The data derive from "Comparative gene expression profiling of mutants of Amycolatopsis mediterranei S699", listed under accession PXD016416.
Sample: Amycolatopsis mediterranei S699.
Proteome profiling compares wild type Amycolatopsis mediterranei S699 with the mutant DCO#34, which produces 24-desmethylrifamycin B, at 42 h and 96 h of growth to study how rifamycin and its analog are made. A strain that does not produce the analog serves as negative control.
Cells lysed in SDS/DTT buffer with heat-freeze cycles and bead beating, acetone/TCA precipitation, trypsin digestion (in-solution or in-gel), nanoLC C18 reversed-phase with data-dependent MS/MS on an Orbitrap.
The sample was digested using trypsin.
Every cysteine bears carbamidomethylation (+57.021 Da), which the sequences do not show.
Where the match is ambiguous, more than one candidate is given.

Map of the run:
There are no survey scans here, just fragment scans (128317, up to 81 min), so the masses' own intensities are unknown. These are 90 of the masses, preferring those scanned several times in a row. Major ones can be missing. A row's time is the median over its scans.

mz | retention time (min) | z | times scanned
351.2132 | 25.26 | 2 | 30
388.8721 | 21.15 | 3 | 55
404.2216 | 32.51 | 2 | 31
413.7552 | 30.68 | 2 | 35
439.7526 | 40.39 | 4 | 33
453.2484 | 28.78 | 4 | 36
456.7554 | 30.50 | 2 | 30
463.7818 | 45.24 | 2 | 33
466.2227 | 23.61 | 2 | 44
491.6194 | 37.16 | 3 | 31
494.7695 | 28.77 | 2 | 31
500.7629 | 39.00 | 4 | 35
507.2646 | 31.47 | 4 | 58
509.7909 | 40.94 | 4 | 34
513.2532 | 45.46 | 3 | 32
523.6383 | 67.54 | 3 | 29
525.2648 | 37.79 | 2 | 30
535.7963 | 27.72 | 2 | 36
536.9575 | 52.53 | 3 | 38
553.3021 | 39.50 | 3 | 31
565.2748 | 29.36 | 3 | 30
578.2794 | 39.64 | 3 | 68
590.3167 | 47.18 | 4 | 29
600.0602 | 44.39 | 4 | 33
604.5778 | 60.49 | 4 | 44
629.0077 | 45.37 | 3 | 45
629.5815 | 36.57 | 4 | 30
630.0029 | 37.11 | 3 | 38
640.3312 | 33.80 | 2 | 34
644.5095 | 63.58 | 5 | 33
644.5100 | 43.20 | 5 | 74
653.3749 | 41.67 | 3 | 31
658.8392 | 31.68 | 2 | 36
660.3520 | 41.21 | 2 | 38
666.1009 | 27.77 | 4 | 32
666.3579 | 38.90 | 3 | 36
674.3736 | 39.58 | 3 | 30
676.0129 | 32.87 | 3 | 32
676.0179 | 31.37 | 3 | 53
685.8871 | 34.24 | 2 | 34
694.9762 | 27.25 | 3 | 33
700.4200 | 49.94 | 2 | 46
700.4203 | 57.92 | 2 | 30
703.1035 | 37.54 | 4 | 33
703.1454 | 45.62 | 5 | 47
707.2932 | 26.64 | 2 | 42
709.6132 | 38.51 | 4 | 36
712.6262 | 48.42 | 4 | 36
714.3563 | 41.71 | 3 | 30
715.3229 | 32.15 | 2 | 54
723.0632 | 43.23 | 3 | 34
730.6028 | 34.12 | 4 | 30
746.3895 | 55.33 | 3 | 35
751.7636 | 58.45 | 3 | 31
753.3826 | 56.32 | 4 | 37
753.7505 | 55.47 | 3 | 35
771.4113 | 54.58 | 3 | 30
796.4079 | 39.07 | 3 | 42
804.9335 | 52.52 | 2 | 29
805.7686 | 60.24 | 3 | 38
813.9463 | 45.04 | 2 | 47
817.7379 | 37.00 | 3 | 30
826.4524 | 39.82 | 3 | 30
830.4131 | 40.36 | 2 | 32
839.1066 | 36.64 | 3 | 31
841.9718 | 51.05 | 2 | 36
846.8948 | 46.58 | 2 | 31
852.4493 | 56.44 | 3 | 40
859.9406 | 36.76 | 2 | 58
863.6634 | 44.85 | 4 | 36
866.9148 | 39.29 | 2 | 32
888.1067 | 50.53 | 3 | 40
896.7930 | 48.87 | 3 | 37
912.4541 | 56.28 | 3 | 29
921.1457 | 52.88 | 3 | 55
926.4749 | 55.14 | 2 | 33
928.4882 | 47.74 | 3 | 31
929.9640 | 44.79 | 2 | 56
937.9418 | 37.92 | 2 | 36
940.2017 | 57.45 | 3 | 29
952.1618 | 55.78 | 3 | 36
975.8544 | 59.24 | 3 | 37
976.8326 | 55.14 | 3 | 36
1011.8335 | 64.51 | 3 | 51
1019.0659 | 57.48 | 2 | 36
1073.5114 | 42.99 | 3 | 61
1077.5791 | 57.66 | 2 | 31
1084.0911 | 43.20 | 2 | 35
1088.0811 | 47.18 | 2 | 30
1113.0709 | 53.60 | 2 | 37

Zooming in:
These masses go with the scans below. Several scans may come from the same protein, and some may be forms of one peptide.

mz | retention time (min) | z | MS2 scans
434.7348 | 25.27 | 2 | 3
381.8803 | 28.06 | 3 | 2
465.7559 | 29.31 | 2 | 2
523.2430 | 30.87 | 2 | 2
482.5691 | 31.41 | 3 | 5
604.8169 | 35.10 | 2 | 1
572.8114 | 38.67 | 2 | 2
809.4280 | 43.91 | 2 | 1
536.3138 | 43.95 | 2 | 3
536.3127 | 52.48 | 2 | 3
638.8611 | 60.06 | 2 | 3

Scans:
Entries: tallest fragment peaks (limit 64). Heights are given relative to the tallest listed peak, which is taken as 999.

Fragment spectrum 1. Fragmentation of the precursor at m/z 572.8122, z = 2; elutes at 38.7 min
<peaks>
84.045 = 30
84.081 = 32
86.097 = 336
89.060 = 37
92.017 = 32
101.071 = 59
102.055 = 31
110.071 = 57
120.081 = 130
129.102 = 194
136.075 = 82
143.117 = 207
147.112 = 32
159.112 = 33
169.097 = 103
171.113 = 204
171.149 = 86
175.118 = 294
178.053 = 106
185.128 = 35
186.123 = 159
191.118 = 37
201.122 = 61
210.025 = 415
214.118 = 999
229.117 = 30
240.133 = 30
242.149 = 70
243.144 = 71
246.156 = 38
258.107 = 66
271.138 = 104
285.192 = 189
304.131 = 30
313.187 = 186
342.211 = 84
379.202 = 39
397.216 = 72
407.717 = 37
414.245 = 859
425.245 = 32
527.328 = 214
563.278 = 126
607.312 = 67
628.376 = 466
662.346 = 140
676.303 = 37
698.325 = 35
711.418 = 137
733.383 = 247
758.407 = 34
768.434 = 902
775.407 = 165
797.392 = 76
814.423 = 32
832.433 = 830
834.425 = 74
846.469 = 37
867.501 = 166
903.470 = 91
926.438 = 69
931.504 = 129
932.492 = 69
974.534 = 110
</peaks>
Putative peptide: GGVVGM(ox)TLPAAR - 99%
Protein: Short-chain dehydrogenase/reductase SDR (RAM_00525, A0A9R0NQ72)
Annotation:
y1+: 175.118
y2+: 246.156
y4+: 414.245
y5+: 527.328
y6+: 628.376
y7+: 775.407
y8+: 832.433
y9+: 931.504
b3+: 214.118
b4+: 313.187
y4-NH3+: 397.216
y7-H2O++: 379.202
y8-CH4SO+: 768.434
y8-H2O+: 814.423
y8-H2O++: 407.717
y9-CH4SO+: 867.501
a3+: 186.123
a4+: 285.192
int PA: 169.097
int PAA: 240.133
int VGM(ox): 304.131
L/I immonium: 86.097

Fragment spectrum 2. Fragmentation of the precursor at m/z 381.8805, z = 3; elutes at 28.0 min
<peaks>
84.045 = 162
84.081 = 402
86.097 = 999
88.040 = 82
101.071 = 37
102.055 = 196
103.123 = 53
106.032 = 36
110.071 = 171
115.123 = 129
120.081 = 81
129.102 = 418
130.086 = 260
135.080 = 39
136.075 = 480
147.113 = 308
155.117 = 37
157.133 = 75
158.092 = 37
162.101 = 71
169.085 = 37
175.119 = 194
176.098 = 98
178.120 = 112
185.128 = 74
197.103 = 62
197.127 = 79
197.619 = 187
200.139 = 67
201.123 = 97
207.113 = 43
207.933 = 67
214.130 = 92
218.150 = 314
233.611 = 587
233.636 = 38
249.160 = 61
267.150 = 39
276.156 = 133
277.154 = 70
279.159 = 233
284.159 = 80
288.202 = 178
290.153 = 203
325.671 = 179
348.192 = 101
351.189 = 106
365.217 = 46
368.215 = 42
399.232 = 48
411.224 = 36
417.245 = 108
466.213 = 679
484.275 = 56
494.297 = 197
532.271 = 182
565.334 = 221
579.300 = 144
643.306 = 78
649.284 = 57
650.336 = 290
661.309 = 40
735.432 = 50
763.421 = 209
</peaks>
Putative peptide: GRHDLALYAK - 99%
Protein: Short-chain dehydrogenase/reductase SDR (RAM_00525, A0A9R0NQ72)
Annotation:
y1+: 147.113
y2+: 218.150
y4+: 494.297
y5+: 565.334
b2+: 214.130
b3+: 351.189
b3++: 176.098
b4+: 466.213
b4++: 233.611
b5+: 579.300
b5++: 290.153
b6+: 650.336
b6++: 325.671
b7+: 763.421
y1-H2O+: 129.102
y1-NH3+: 130.086
y2-H2O+: 200.139
y2-NH3+: 201.123
b2-NH3+: 197.103
int LA-CO: 157.133
int LA: 185.128
int LY-CO: 249.160
int LY: 277.154
int ALY: 348.192
K-NH3 immonium: 84.081
L/I immonium: 86.097
D immonium: 88.040
H immonium: 110.071
Y immonium: 136.075

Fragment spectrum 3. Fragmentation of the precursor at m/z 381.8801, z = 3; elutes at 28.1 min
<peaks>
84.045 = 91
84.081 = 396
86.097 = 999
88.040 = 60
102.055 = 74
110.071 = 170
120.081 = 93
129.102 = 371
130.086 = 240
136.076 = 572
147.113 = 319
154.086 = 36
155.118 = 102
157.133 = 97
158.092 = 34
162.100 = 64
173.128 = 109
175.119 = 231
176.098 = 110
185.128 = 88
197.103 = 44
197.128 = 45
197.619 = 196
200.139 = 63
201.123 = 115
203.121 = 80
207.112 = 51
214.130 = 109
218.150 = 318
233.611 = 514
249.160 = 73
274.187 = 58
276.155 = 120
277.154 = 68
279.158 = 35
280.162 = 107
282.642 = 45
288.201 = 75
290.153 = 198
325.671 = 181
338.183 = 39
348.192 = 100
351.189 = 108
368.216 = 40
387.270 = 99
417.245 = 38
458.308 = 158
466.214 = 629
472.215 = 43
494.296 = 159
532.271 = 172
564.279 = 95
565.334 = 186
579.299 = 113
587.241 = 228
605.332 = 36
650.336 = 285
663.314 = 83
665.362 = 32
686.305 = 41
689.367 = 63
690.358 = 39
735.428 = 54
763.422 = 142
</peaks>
Same precursor as scan 2 and at about the same time. Recurring here: that scan's b5++, b6+, b6++, b7+, y1+, y2+, y4+ and y5+.
Putative peptide: GRHDLALYAK - 99%
Protein: Short-chain dehydrogenase/reductase SDR (RAM_00525, A0A9R0NQ72)
Annotation:
y1+: 147.113
y2+: 218.150
y4+: 494.296
y5+: 565.334
b2+: 214.130
b3+: 351.189
b3++: 176.098
b4+: 466.214
b4++: 233.611
b5+: 579.299
b5++: 290.153
b6+: 650.336
b6++: 325.671
b7+: 763.422
y1-H2O+: 129.102
y1-NH3+: 130.086
y2-H2O+: 200.139
y2-NH3+: 201.123
b2-NH3+: 197.103
a7+: 735.428
int LA-CO: 157.133
int LA: 185.128
int LY-CO: 249.160
int LY: 277.154
int ALY: 348.192
K-NH3 immonium: 84.081
L/I immonium: 86.097
D immonium: 88.040
H immonium: 110.071
Y immonium: 136.076

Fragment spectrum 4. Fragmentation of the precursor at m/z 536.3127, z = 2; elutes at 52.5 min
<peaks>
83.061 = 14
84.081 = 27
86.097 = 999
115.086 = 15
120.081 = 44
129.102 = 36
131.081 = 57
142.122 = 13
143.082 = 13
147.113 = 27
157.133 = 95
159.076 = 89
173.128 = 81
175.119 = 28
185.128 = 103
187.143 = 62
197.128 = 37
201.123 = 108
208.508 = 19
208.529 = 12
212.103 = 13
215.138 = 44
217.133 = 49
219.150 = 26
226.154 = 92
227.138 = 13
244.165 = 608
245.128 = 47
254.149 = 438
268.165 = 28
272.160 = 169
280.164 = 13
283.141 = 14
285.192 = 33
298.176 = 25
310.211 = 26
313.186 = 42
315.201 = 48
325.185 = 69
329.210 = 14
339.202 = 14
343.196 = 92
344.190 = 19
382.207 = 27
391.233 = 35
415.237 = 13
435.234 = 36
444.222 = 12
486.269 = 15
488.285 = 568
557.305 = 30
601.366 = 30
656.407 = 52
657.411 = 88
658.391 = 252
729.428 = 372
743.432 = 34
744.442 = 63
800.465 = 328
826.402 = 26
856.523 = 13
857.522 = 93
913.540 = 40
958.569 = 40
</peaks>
Putative peptide: ASLAAGIPFPK - 99%
Protein: Short-chain dehydrogenase/reductase SDR (RAM_00525, A0A9R0NQ72)
Annotation:
y1+: 147.113
y2+: 244.165
y3+: 391.233
y4+: 488.285
y5+: 601.366
y6+: 658.391
y7+: 729.428
y8+: 800.465
y9+: 913.540
b2+: 159.076
b3+: 272.160
b4+: 343.196
y1-H2O+: 129.102
y2-H2O+: 226.154
y2-NH3+: 227.138
b3-H2O+: 254.149
b4-H2O+: 325.185
a2+: 131.081
a4+: 315.201
int AA-CO: 115.086
int AA: 143.082
int LA-CO: 157.133
int SL-CO: 173.128
int LA: 185.128
int SL: 201.123
int PF-CO: 217.133
int PF: 245.128
int GIP: 268.165
int LAAG: 313.186
int AGIP: 339.202
K-NH3 immonium: 84.081
L/I immonium: 86.097
F immonium: 120.081

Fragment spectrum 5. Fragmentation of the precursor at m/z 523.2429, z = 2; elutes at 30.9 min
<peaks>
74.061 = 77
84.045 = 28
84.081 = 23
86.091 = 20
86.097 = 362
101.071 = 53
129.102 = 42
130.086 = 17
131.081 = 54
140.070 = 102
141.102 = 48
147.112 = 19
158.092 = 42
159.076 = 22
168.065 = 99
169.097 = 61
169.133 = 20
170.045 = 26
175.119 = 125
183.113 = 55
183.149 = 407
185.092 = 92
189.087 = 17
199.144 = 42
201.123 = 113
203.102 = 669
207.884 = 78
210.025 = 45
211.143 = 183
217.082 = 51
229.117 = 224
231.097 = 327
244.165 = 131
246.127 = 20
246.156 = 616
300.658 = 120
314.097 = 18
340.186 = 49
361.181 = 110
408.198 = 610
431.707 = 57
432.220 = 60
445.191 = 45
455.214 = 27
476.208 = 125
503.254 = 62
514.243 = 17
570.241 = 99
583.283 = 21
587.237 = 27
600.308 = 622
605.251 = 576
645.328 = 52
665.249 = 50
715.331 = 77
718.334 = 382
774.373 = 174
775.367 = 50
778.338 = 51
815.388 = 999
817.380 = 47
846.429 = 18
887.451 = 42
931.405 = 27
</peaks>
Putative peptide: TEPLEDDAR - 99%
Protein: Short-chain dehydrogenase/reductase SDR (RAM_00525, A0A9R0NQ72)
Annotation:
y1+: 175.119
y2+: 246.156
y3+: 361.181
y4+: 476.208
y5+: 605.251
y6+: 718.334
y7+: 815.388
y7++: 408.198
b2+: 231.097
y1-NH3+: 158.092
y5-H2O+: 587.237
a1+: 74.061
a2+: 203.102
int PL-CO: 183.149
int PL: 211.143
int EPL: 340.186
int PLED: 455.214
int PLEDD: 570.241
E-H2O immonium: 84.045
L/I immonium: 86.097
Looks chimeric with: LDTDPAGEAR, charge 2, m/z 522.75; its peaks: b2+ 229.117, y4+ 432.220, b4+ 445.191, y5+ 503.254, y6+ 600.308, y7+ 715.331, y9+ 931.405

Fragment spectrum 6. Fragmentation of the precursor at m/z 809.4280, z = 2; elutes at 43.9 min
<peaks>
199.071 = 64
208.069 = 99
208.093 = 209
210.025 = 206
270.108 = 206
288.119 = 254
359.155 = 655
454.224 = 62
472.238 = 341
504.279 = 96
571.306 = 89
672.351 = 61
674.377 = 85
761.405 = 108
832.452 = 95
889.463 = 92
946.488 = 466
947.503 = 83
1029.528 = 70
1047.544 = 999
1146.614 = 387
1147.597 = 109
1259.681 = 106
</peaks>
Putative peptide: DTAALVTGGASGLGGATAK - 99%
Protein: Short-chain dehydrogenase/reductase SDR (RAM_00525, A0A9R0NQ72)
Annotation:
y6+: 504.279
y8+: 674.377
y9+: 761.405
y10+: 832.452
y11+: 889.463
y12+: 946.488
y13+: 1047.544
y14+: 1146.614
y15+: 1259.681
b3+: 288.119
b4+: 359.155
b5+: 472.238
b6+: 571.306
b7+: 672.351
y13-H2O+: 1029.528
b2-H2O+: 199.071
b3-H2O+: 270.108
b5-H2O+: 454.224

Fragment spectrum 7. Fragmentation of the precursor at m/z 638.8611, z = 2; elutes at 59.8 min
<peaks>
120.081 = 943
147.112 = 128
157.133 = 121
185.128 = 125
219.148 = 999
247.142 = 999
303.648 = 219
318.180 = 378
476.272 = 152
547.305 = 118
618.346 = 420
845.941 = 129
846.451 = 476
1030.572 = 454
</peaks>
Putative peptide: VFALDLAASIEK - 99%
Protein: Short-chain dehydrogenase/reductase SDR (RAM_00525, A0A9R0NQ72)
Annotation:
y1+: 147.112
y4+: 476.272
y5+: 547.305
y6+: 618.346
y8+: 846.451
y10+: 1030.572
b2+: 247.142
b3+: 318.180
a2+: 219.148
int AL-CO: 157.133
int AL: 185.128
F immonium: 120.081

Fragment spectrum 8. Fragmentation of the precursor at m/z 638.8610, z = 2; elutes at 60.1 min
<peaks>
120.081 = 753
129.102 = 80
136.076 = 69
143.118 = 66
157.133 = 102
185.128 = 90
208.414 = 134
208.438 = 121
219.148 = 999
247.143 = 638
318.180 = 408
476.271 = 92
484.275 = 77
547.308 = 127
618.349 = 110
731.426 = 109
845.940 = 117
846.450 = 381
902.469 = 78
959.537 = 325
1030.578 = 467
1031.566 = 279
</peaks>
Same precursor as scan 7 and at about the same time. Shared peaks include that scan's b2+, b3+, y4+, y5+, y6+, y8+ and y10+.
Putative peptide: VFALDLAASIEK - 99%
Protein: Short-chain dehydrogenase/reductase SDR (RAM_00525, A0A9R0NQ72)
Annotation:
y4+: 476.271
y5+: 547.308
y6+: 618.349
y7+: 731.426
y8+: 846.450
y9+: 959.537
y10+: 1030.578
b2+: 247.143
b3+: 318.180
y1-H2O+: 129.102
a2+: 219.148
int AL-CO: 157.133
int AL: 185.128
F immonium: 120.081

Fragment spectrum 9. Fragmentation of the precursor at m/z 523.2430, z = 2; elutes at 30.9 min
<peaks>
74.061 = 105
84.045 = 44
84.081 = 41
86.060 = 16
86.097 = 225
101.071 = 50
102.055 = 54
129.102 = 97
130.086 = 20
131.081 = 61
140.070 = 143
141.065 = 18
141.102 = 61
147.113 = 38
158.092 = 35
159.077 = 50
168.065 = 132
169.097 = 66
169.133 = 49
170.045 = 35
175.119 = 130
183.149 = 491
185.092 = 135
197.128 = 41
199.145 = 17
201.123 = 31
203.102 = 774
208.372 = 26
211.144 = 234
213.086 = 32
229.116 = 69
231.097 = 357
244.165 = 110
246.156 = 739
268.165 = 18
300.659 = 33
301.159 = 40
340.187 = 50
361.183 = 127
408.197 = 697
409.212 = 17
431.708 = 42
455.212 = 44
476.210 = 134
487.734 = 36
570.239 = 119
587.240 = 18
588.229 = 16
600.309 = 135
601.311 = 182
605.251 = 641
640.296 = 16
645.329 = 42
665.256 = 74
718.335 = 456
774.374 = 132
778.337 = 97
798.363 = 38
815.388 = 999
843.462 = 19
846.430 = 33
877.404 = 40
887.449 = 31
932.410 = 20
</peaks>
The same precursor as scan 5 and at about the same time. Recurring here: scan 5's y1+, y2+, y3+, y4+, y5+, y6+, y7+ and y7++.
Putative peptide: TEPLEDDAR - 99%
Protein: Short-chain dehydrogenase/reductase SDR (RAM_00525, A0A9R0NQ72)
Annotation:
y1+: 175.119
y2+: 246.156
y3+: 361.183
y4+: 476.210
y5+: 605.251
y6+: 718.335
y7+: 815.388
y7++: 408.197
b2+: 231.097
y1-NH3+: 158.092
y5-H2O+: 587.240
y5-NH3+: 588.229
y7-NH3+: 798.363
b2-H2O+: 213.086
a1+: 74.061
a2+: 203.102
int PL-CO: 183.149
int PL: 211.144
int EPL: 340.187
int PLED: 455.212
int PLEDD: 570.239
E-H2O immonium: 84.045
L/I immonium: 86.097
E immonium: 102.055

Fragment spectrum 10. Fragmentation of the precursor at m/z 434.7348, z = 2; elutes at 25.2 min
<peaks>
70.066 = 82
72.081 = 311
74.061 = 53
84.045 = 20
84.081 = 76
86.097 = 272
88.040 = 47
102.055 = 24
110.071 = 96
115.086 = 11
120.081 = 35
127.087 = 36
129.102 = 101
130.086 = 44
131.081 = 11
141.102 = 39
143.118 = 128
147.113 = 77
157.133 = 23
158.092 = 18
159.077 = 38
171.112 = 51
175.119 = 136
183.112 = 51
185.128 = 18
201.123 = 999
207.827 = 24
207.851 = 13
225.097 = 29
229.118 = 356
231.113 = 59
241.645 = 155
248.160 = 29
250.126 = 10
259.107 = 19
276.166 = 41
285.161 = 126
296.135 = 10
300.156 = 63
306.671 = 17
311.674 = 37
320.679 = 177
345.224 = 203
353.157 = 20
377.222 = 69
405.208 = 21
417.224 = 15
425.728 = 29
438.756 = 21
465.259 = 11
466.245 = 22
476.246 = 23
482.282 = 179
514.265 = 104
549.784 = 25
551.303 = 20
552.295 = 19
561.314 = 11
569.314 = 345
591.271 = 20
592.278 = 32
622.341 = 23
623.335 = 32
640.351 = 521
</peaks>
Putative peptide: DLASHGIR - 99%
Protein: Short-chain dehydrogenase/reductase SDR (RAM_00525, A0A9R0NQ72)
Annotation:
y1+: 175.119
y3+: 345.224
y4+: 482.282
y4++: 241.645
y5+: 569.314
y5++: 285.161
y6+: 640.351
y6++: 320.679
y7++: 377.222
b2+: 229.118
b3+: 300.156
y1-NH3+: 158.092
y4-NH3+: 465.259
y5-H2O+: 551.303
y6-H2O+: 622.341
y6-H2O++: 311.674
a1+: 88.040
a2+: 201.123
p-H2O++: 425.728
int AS-CO: 131.081
int GI-CO: 143.118
int LA-CO: 157.133
int AS: 159.077
int GI: 171.112
int LA: 185.128
int SH: 225.097
int ASH: 296.135
int ASHG: 353.157
L/I immonium: 86.097
H immonium: 110.071

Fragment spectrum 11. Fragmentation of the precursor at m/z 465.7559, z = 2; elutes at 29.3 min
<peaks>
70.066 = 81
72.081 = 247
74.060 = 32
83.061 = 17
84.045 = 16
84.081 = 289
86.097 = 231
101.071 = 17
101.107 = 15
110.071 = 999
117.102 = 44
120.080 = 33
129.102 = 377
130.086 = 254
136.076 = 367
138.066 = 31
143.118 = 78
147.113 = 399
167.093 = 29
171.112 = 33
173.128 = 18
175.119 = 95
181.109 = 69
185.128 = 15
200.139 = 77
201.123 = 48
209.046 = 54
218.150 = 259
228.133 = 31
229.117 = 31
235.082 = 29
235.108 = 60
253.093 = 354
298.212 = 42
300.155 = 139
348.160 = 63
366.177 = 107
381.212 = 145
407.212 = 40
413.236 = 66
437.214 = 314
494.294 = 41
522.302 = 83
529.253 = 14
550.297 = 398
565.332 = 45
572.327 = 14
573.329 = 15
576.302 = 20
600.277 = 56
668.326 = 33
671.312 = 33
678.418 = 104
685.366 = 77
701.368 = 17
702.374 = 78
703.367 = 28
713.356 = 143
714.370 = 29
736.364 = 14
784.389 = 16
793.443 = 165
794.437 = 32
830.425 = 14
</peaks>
Against scan 3, this peptide measures about 213.12 Da lighter. The peaks in common include that scan's y1+, y2+, y4+ and y5+. Shifted by that mass: that scan's b4+ to 253.093 (b2+ here), b5+ to 366.177 (b3+ here), b6+ to 437.214 (b4+ here), b7+ to 550.297 (b5+ here).
Putative peptide: HDLALYAK - 99%
Protein: Short-chain dehydrogenase/reductase SDR (RAM_00525, A0A9R0NQ72)
Annotation:
y1+: 147.113
y2+: 218.150
y3+: 381.212
y4+: 494.294
y5+: 565.332
y6+: 678.418
y7+: 793.443
b2+: 253.093
b3+: 366.177
b4+: 437.214
b5+: 550.297
b6+: 713.356
y1-H2O+: 129.102
y1-NH3+: 130.086
y2-H2O+: 200.139
y2-NH3+: 201.123
b2-H2O+: 235.082
a5+: 522.302
a6+: 685.366
int LA: 185.128
int DL: 229.117
int YA: 235.108
int LAL: 298.212
int DLA: 300.155
int DLAL: 413.236
K-NH3 immonium: 84.081
L/I immonium: 86.097
K immonium: 101.107
H immonium: 110.071
Y immonium: 136.076

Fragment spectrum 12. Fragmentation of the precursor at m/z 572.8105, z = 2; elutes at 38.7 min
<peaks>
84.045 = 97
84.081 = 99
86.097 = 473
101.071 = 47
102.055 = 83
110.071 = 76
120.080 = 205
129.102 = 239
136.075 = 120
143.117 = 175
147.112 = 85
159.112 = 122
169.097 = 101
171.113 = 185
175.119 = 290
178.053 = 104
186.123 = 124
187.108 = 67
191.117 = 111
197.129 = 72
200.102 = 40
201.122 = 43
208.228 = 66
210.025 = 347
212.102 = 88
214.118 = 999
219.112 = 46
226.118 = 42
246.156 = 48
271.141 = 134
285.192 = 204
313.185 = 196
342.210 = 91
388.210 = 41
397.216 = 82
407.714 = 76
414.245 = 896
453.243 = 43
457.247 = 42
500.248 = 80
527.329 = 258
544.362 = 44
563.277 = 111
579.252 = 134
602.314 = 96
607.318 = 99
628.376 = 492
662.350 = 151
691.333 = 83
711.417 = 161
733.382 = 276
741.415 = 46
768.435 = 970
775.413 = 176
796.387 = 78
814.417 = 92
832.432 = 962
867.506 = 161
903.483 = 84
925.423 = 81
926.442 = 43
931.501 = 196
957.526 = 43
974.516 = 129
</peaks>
Same precursor as scan 1 and at about the same time. Shared peaks include scan 1's y1+, y2+, y4+, y5+, y6+, y7+, y8+ and y9+.
Putative peptide: GGVVGM(ox)TLPAAR - 99%
Protein: Short-chain dehydrogenase/reductase SDR (RAM_00525, A0A9R0NQ72)
Annotation:
y1+: 175.119
y2+: 246.156
y4+: 414.245
y5+: 527.329
y6+: 628.376
y7+: 775.413
y7++: 388.210
y8+: 832.432
y9+: 931.501
b3+: 214.118
b4+: 313.185
y4-NH3+: 397.216
y7-CH4SO+: 711.417
y8-CH4SO+: 768.435
y8-H2O+: 814.417
y8-H2O++: 407.714
y9-CH4SO+: 867.506
y9-H2O++: 457.247
b6-CH4SO+: 453.243
a3+: 186.123
a4+: 285.192
int PA: 169.097
L/I immonium: 86.097

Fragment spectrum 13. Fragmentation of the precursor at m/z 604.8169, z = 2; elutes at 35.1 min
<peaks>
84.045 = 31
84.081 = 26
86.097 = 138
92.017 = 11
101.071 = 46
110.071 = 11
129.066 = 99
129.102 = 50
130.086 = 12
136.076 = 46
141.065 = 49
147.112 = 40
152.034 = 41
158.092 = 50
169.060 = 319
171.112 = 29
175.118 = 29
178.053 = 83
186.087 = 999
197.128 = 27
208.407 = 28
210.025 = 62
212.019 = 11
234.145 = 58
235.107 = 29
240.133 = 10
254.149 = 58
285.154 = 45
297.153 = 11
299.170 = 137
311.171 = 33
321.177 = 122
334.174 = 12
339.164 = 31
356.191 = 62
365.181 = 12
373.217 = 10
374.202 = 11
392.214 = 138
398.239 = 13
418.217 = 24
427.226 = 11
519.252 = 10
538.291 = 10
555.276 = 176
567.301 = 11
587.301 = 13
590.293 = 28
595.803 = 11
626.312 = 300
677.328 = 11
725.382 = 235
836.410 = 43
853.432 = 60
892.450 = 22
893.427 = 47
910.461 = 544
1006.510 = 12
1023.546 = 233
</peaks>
Putative peptide: GQIGQVAYASSK - 99%
Protein: Short-chain dehydrogenase/reductase SDR (RAM_00525, A0A9R0NQ72)
Annotation:
y1+: 147.112
y2+: 234.145
y3+: 321.177
y4+: 392.214
y5+: 555.276
y6+: 626.312
y7+: 725.382
y8+: 853.432
y8++: 427.226
y9+: 910.461
y10+: 1023.546
b2+: 186.087
b3+: 299.170
b4+: 356.191
y1-H2O+: 129.102
y1-NH3+: 130.086
y4-H2O+: 374.202
y8-NH3+: 836.410
y8-H2O++: 418.217
y9-H2O+: 892.450
y9-NH3+: 893.427
y10-NH3+: 1006.510
y11-H2O++: 567.301
b2-NH3+: 169.060
b4-NH3+: 339.164
a2+: 158.092
int IG: 171.112
int AY: 235.107
int GQV: 285.154
int VAY: 334.174
int IGQV: 398.239
Q-NH3 immonium: 84.045
K-NH3 immonium: 84.081
L/I immonium: 86.097
Q immonium: 101.071
Y immonium: 136.076

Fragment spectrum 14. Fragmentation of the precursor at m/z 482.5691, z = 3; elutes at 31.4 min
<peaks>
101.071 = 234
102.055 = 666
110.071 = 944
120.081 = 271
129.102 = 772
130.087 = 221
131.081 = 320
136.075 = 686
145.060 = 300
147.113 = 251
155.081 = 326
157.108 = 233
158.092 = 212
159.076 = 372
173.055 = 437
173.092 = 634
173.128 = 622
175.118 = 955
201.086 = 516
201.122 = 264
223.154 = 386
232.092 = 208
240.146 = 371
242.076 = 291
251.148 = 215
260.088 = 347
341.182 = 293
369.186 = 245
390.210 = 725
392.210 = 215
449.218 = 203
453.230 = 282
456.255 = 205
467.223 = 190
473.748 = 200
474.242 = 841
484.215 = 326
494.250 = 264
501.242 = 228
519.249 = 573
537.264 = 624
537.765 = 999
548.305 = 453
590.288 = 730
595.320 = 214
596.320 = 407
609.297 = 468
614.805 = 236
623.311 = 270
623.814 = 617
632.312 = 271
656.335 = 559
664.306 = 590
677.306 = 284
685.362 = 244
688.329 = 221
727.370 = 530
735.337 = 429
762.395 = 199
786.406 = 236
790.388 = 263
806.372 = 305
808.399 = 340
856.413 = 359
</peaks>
Putative peptide: DGSISAETHGVTGSK - 99%
Protein: DUF2997 domain-containing protein (RAM_43625, A0A9R0P6L8)
Annotation:
y1+: 147.113
y4+: 392.210
y6+: 548.305
y7+: 685.362
y8+: 786.406
y11++: 537.264
b2+: 173.055
b3+: 260.088
y1-H2O+: 129.102
y1-NH3+: 130.087
b3-H2O+: 242.076
a2+: 145.060
a3+: 232.092
E immonium: 102.055
H immonium: 110.071
Looks chimeric with: AELRADAEAESQR, charge 3, m/z 482.57; its peaks: y1+ 175.118, b2+ 201.086, y3+ 390.210, y4+ 519.249, y5+ 590.288, b6+ 656.335, b7+ 727.370, b8+ 856.413

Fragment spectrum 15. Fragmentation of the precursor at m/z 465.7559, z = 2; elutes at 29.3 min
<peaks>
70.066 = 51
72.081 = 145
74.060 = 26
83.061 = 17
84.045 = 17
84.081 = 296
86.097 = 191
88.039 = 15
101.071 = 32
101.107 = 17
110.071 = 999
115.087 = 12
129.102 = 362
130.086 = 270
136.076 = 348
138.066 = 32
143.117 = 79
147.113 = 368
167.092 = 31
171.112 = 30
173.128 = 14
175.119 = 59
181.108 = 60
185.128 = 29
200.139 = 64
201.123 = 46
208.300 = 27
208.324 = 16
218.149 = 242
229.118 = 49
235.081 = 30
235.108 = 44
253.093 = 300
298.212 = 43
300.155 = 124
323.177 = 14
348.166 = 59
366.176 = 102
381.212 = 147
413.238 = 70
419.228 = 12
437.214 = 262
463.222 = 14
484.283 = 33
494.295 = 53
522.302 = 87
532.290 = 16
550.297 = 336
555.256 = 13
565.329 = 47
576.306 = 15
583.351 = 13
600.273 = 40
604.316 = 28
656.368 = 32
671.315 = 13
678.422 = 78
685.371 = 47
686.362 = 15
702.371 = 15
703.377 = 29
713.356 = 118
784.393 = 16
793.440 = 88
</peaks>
Same precursor as scan 11 and at about the same time. Shared peaks include scan 11's b6+, y1+, y2+, y3+, y4+, y5+, y6+ and y7+.
Putative peptide: HDLALYAK - 99%
Protein: Short-chain dehydrogenase/reductase SDR (RAM_00525, A0A9R0NQ72)
Annotation:
y1+: 147.113
y2+: 218.149
y3+: 381.212
y4+: 494.295
y5+: 565.329
y6+: 678.422
y7+: 793.440
b2+: 253.093
b3+: 366.176
b4+: 437.214
b5+: 550.297
b6+: 713.356
b7+: 784.393
y1-H2O+: 129.102
y1-NH3+: 130.086
y2-H2O+: 200.139
y2-NH3+: 201.123
b2-H2O+: 235.081
b3-H2O+: 348.166
b5-H2O+: 532.290
a5+: 522.302
int LA: 185.128
int DL: 229.118
int YA: 235.108
int LAL: 298.212
int DLA: 300.155
int DLAL: 413.238
int ALYA: 419.228
K-NH3 immonium: 84.081
L/I immonium: 86.097
D immonium: 88.039
K immonium: 101.107
H immonium: 110.071
Y immonium: 136.076

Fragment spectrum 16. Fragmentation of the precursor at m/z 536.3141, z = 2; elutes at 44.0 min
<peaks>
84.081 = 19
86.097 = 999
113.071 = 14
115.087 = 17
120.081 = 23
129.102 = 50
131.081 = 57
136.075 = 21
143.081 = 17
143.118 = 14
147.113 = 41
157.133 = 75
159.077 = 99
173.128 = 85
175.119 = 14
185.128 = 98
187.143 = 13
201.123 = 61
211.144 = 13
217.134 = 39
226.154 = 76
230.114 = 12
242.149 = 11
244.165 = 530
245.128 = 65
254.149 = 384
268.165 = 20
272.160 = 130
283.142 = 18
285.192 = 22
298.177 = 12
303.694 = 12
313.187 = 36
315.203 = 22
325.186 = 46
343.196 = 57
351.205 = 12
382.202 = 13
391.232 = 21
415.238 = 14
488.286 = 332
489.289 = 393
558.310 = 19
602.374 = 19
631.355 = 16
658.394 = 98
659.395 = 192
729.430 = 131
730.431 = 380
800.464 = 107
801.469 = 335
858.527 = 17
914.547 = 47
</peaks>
Same precursor as scan 4, but 9 min earlier. Shared peaks include that scan's b4+, y1+, y2+, y3+, y4+, y6+, y7+ and y8+.
Putative peptide: ASLAAGIPFPK - 99%
Protein: Short-chain dehydrogenase/reductase SDR (RAM_00525, A0A9R0NQ72)
Annotation:
y1+: 147.113
y2+: 244.165
y3+: 391.232
y4+: 488.286
y6+: 658.394
y7+: 729.430
y8+: 800.464
b2+: 159.077
b3+: 272.160
b4+: 343.196
y1-H2O+: 129.102
y2-H2O+: 226.154
b3-H2O+: 254.149
b4-H2O+: 325.186
a2+: 131.081
a4+: 315.203
int AA-CO: 115.087
int AA: 143.081
int LA-CO: 157.133
int SL-CO: 173.128
int LA: 185.128
int SL: 201.123
int IP: 211.144
int PF-CO: 217.134
int AGI: 242.149
int PF: 245.128
int GIP: 268.165
int LAAG: 313.187
K-NH3 immonium: 84.081
L/I immonium: 86.097
F immonium: 120.081

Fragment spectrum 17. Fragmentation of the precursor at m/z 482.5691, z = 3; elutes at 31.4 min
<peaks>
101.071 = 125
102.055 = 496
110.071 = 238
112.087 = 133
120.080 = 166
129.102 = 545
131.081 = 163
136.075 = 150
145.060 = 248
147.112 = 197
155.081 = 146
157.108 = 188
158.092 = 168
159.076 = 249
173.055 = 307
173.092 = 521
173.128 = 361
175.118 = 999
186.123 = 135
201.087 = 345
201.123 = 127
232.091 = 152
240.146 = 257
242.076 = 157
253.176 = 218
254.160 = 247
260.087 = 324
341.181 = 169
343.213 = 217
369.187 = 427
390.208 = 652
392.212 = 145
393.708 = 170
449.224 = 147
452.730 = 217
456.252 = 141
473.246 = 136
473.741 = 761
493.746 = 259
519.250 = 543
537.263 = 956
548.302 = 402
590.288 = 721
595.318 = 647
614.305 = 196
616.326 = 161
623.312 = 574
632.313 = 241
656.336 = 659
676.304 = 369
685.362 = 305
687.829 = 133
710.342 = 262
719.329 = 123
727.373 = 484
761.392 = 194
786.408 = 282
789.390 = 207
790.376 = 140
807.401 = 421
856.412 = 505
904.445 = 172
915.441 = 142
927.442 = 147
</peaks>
Same precursor as scan 14 and at about the same time. Recurring here: scan 14's b2+, b3+, y1+, y4+, y6+, y7+, y8+ and y11++.
Putative peptide: DGSISAETHGVTGSK - 99%
Protein: DUF2997 domain-containing protein (RAM_43625, A0A9R0P6L8)
Annotation:
y1+: 147.112
y4+: 392.212
y6+: 548.302
y7+: 685.362
y8+: 786.408
y8++: 393.708
y9+: 915.441
y10++: 493.746
y11++: 537.263
b2+: 173.055
b3+: 260.087
y1-H2O+: 129.102
y9-H2O++: 449.224
b3-H2O+: 242.076
a2+: 145.060
a3+: 232.091
E immonium: 102.055
H immonium: 110.071
Looks chimeric with: AELRADAEAESQR, charge 3, m/z 482.57; its peaks: y1+ 175.118, b2+ 201.087, y3+ 390.208, y4+ 519.250, y5+ 590.288, b6+ 656.336, y6+ 719.329, b7+ 727.373, b8+ 856.412

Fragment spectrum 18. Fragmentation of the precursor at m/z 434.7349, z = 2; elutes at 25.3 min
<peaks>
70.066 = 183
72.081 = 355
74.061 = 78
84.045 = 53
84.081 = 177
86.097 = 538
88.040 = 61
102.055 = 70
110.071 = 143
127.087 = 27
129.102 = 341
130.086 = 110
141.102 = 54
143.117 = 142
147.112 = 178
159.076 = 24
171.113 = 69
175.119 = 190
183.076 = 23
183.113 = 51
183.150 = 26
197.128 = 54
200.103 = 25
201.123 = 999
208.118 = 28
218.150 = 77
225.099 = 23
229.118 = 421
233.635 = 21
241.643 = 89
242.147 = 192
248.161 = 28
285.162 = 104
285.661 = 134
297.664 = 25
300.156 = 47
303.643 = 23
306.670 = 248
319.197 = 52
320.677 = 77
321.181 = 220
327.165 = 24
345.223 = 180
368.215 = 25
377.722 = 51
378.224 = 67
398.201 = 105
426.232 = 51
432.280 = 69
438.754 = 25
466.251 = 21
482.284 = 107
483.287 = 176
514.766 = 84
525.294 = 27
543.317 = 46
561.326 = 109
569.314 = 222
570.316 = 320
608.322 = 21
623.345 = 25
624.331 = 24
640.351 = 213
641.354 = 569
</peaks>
The same precursor as scan 10 and at about the same time. The peaks in common include scan 10's y1+, y3+, y4+, y4++, y5+, y5++, y6+ and y6++.
Putative peptide: DLASHGIR - 95%
Protein: Short-chain dehydrogenase/reductase SDR (RAM_00525, A0A9R0NQ72)
Annotation:
y1+: 175.119
y3+: 345.223
y4+: 482.284
y4++: 241.643
y5+: 569.314
y5++: 285.162
y6+: 640.351
y6++: 320.677
b2+: 229.118
b3+: 300.156
y7-H2O++: 368.215
a1+: 88.040
a2+: 201.123
int GI-CO: 143.117
int AS: 159.076
int GI: 171.113
int SH: 225.099
L/I immonium: 86.097
H immonium: 110.071

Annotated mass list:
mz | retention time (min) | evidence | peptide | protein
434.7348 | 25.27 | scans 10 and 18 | DLASHGIR | Short-chain dehydrogenase/reductase SDR (A0A9R0NQ72)
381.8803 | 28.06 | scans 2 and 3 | GRHDLALYAK | Short-chain dehydrogenase/reductase SDR (A0A9R0NQ72)
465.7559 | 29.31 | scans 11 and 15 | HDLALYAK | Short-chain dehydrogenase/reductase SDR (A0A9R0NQ72)
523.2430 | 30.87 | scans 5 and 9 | TEPLEDDAR | Short-chain dehydrogenase/reductase SDR (A0A9R0NQ72)
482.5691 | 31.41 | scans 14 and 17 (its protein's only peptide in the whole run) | DGSISAETHGVTGSK | DUF2997 domain-containing protein (A0A9R0P6L8) (rests on one peptide)
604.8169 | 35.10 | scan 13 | GQIGQVAYASSK | Short-chain dehydrogenase/reductase SDR (A0A9R0NQ72)
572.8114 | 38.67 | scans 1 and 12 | GGVVGM(ox)TLPAAR | Short-chain dehydrogenase/reductase SDR (A0A9R0NQ72)
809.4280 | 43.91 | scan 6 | DTAALVTGGASGLGGATAK | Short-chain dehydrogenase/reductase SDR (A0A9R0NQ72)
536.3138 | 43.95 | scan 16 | ASLAAGIPFPK | Short-chain dehydrogenase/reductase SDR (A0A9R0NQ72)
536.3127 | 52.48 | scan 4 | ASLAAGIPFPK | Short-chain dehydrogenase/reductase SDR (A0A9R0NQ72)
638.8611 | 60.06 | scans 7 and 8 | VFALDLAASIEK | Short-chain dehydrogenase/reductase SDR (A0A9R0NQ72)

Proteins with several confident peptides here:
- Scans 1, 2, 3, 4, 5, 6, 7, 8, 9, 10, 11, 12, 13, 15, 16 and 18: 9 peptides of Short-chain dehydrogenase/reductase SDR (RAM_00525, A0A9R0NQ72). These scans cover residues 5-23, 32-43, 97-106, 129-137, 151-182 and 205-215 of its 252 residues.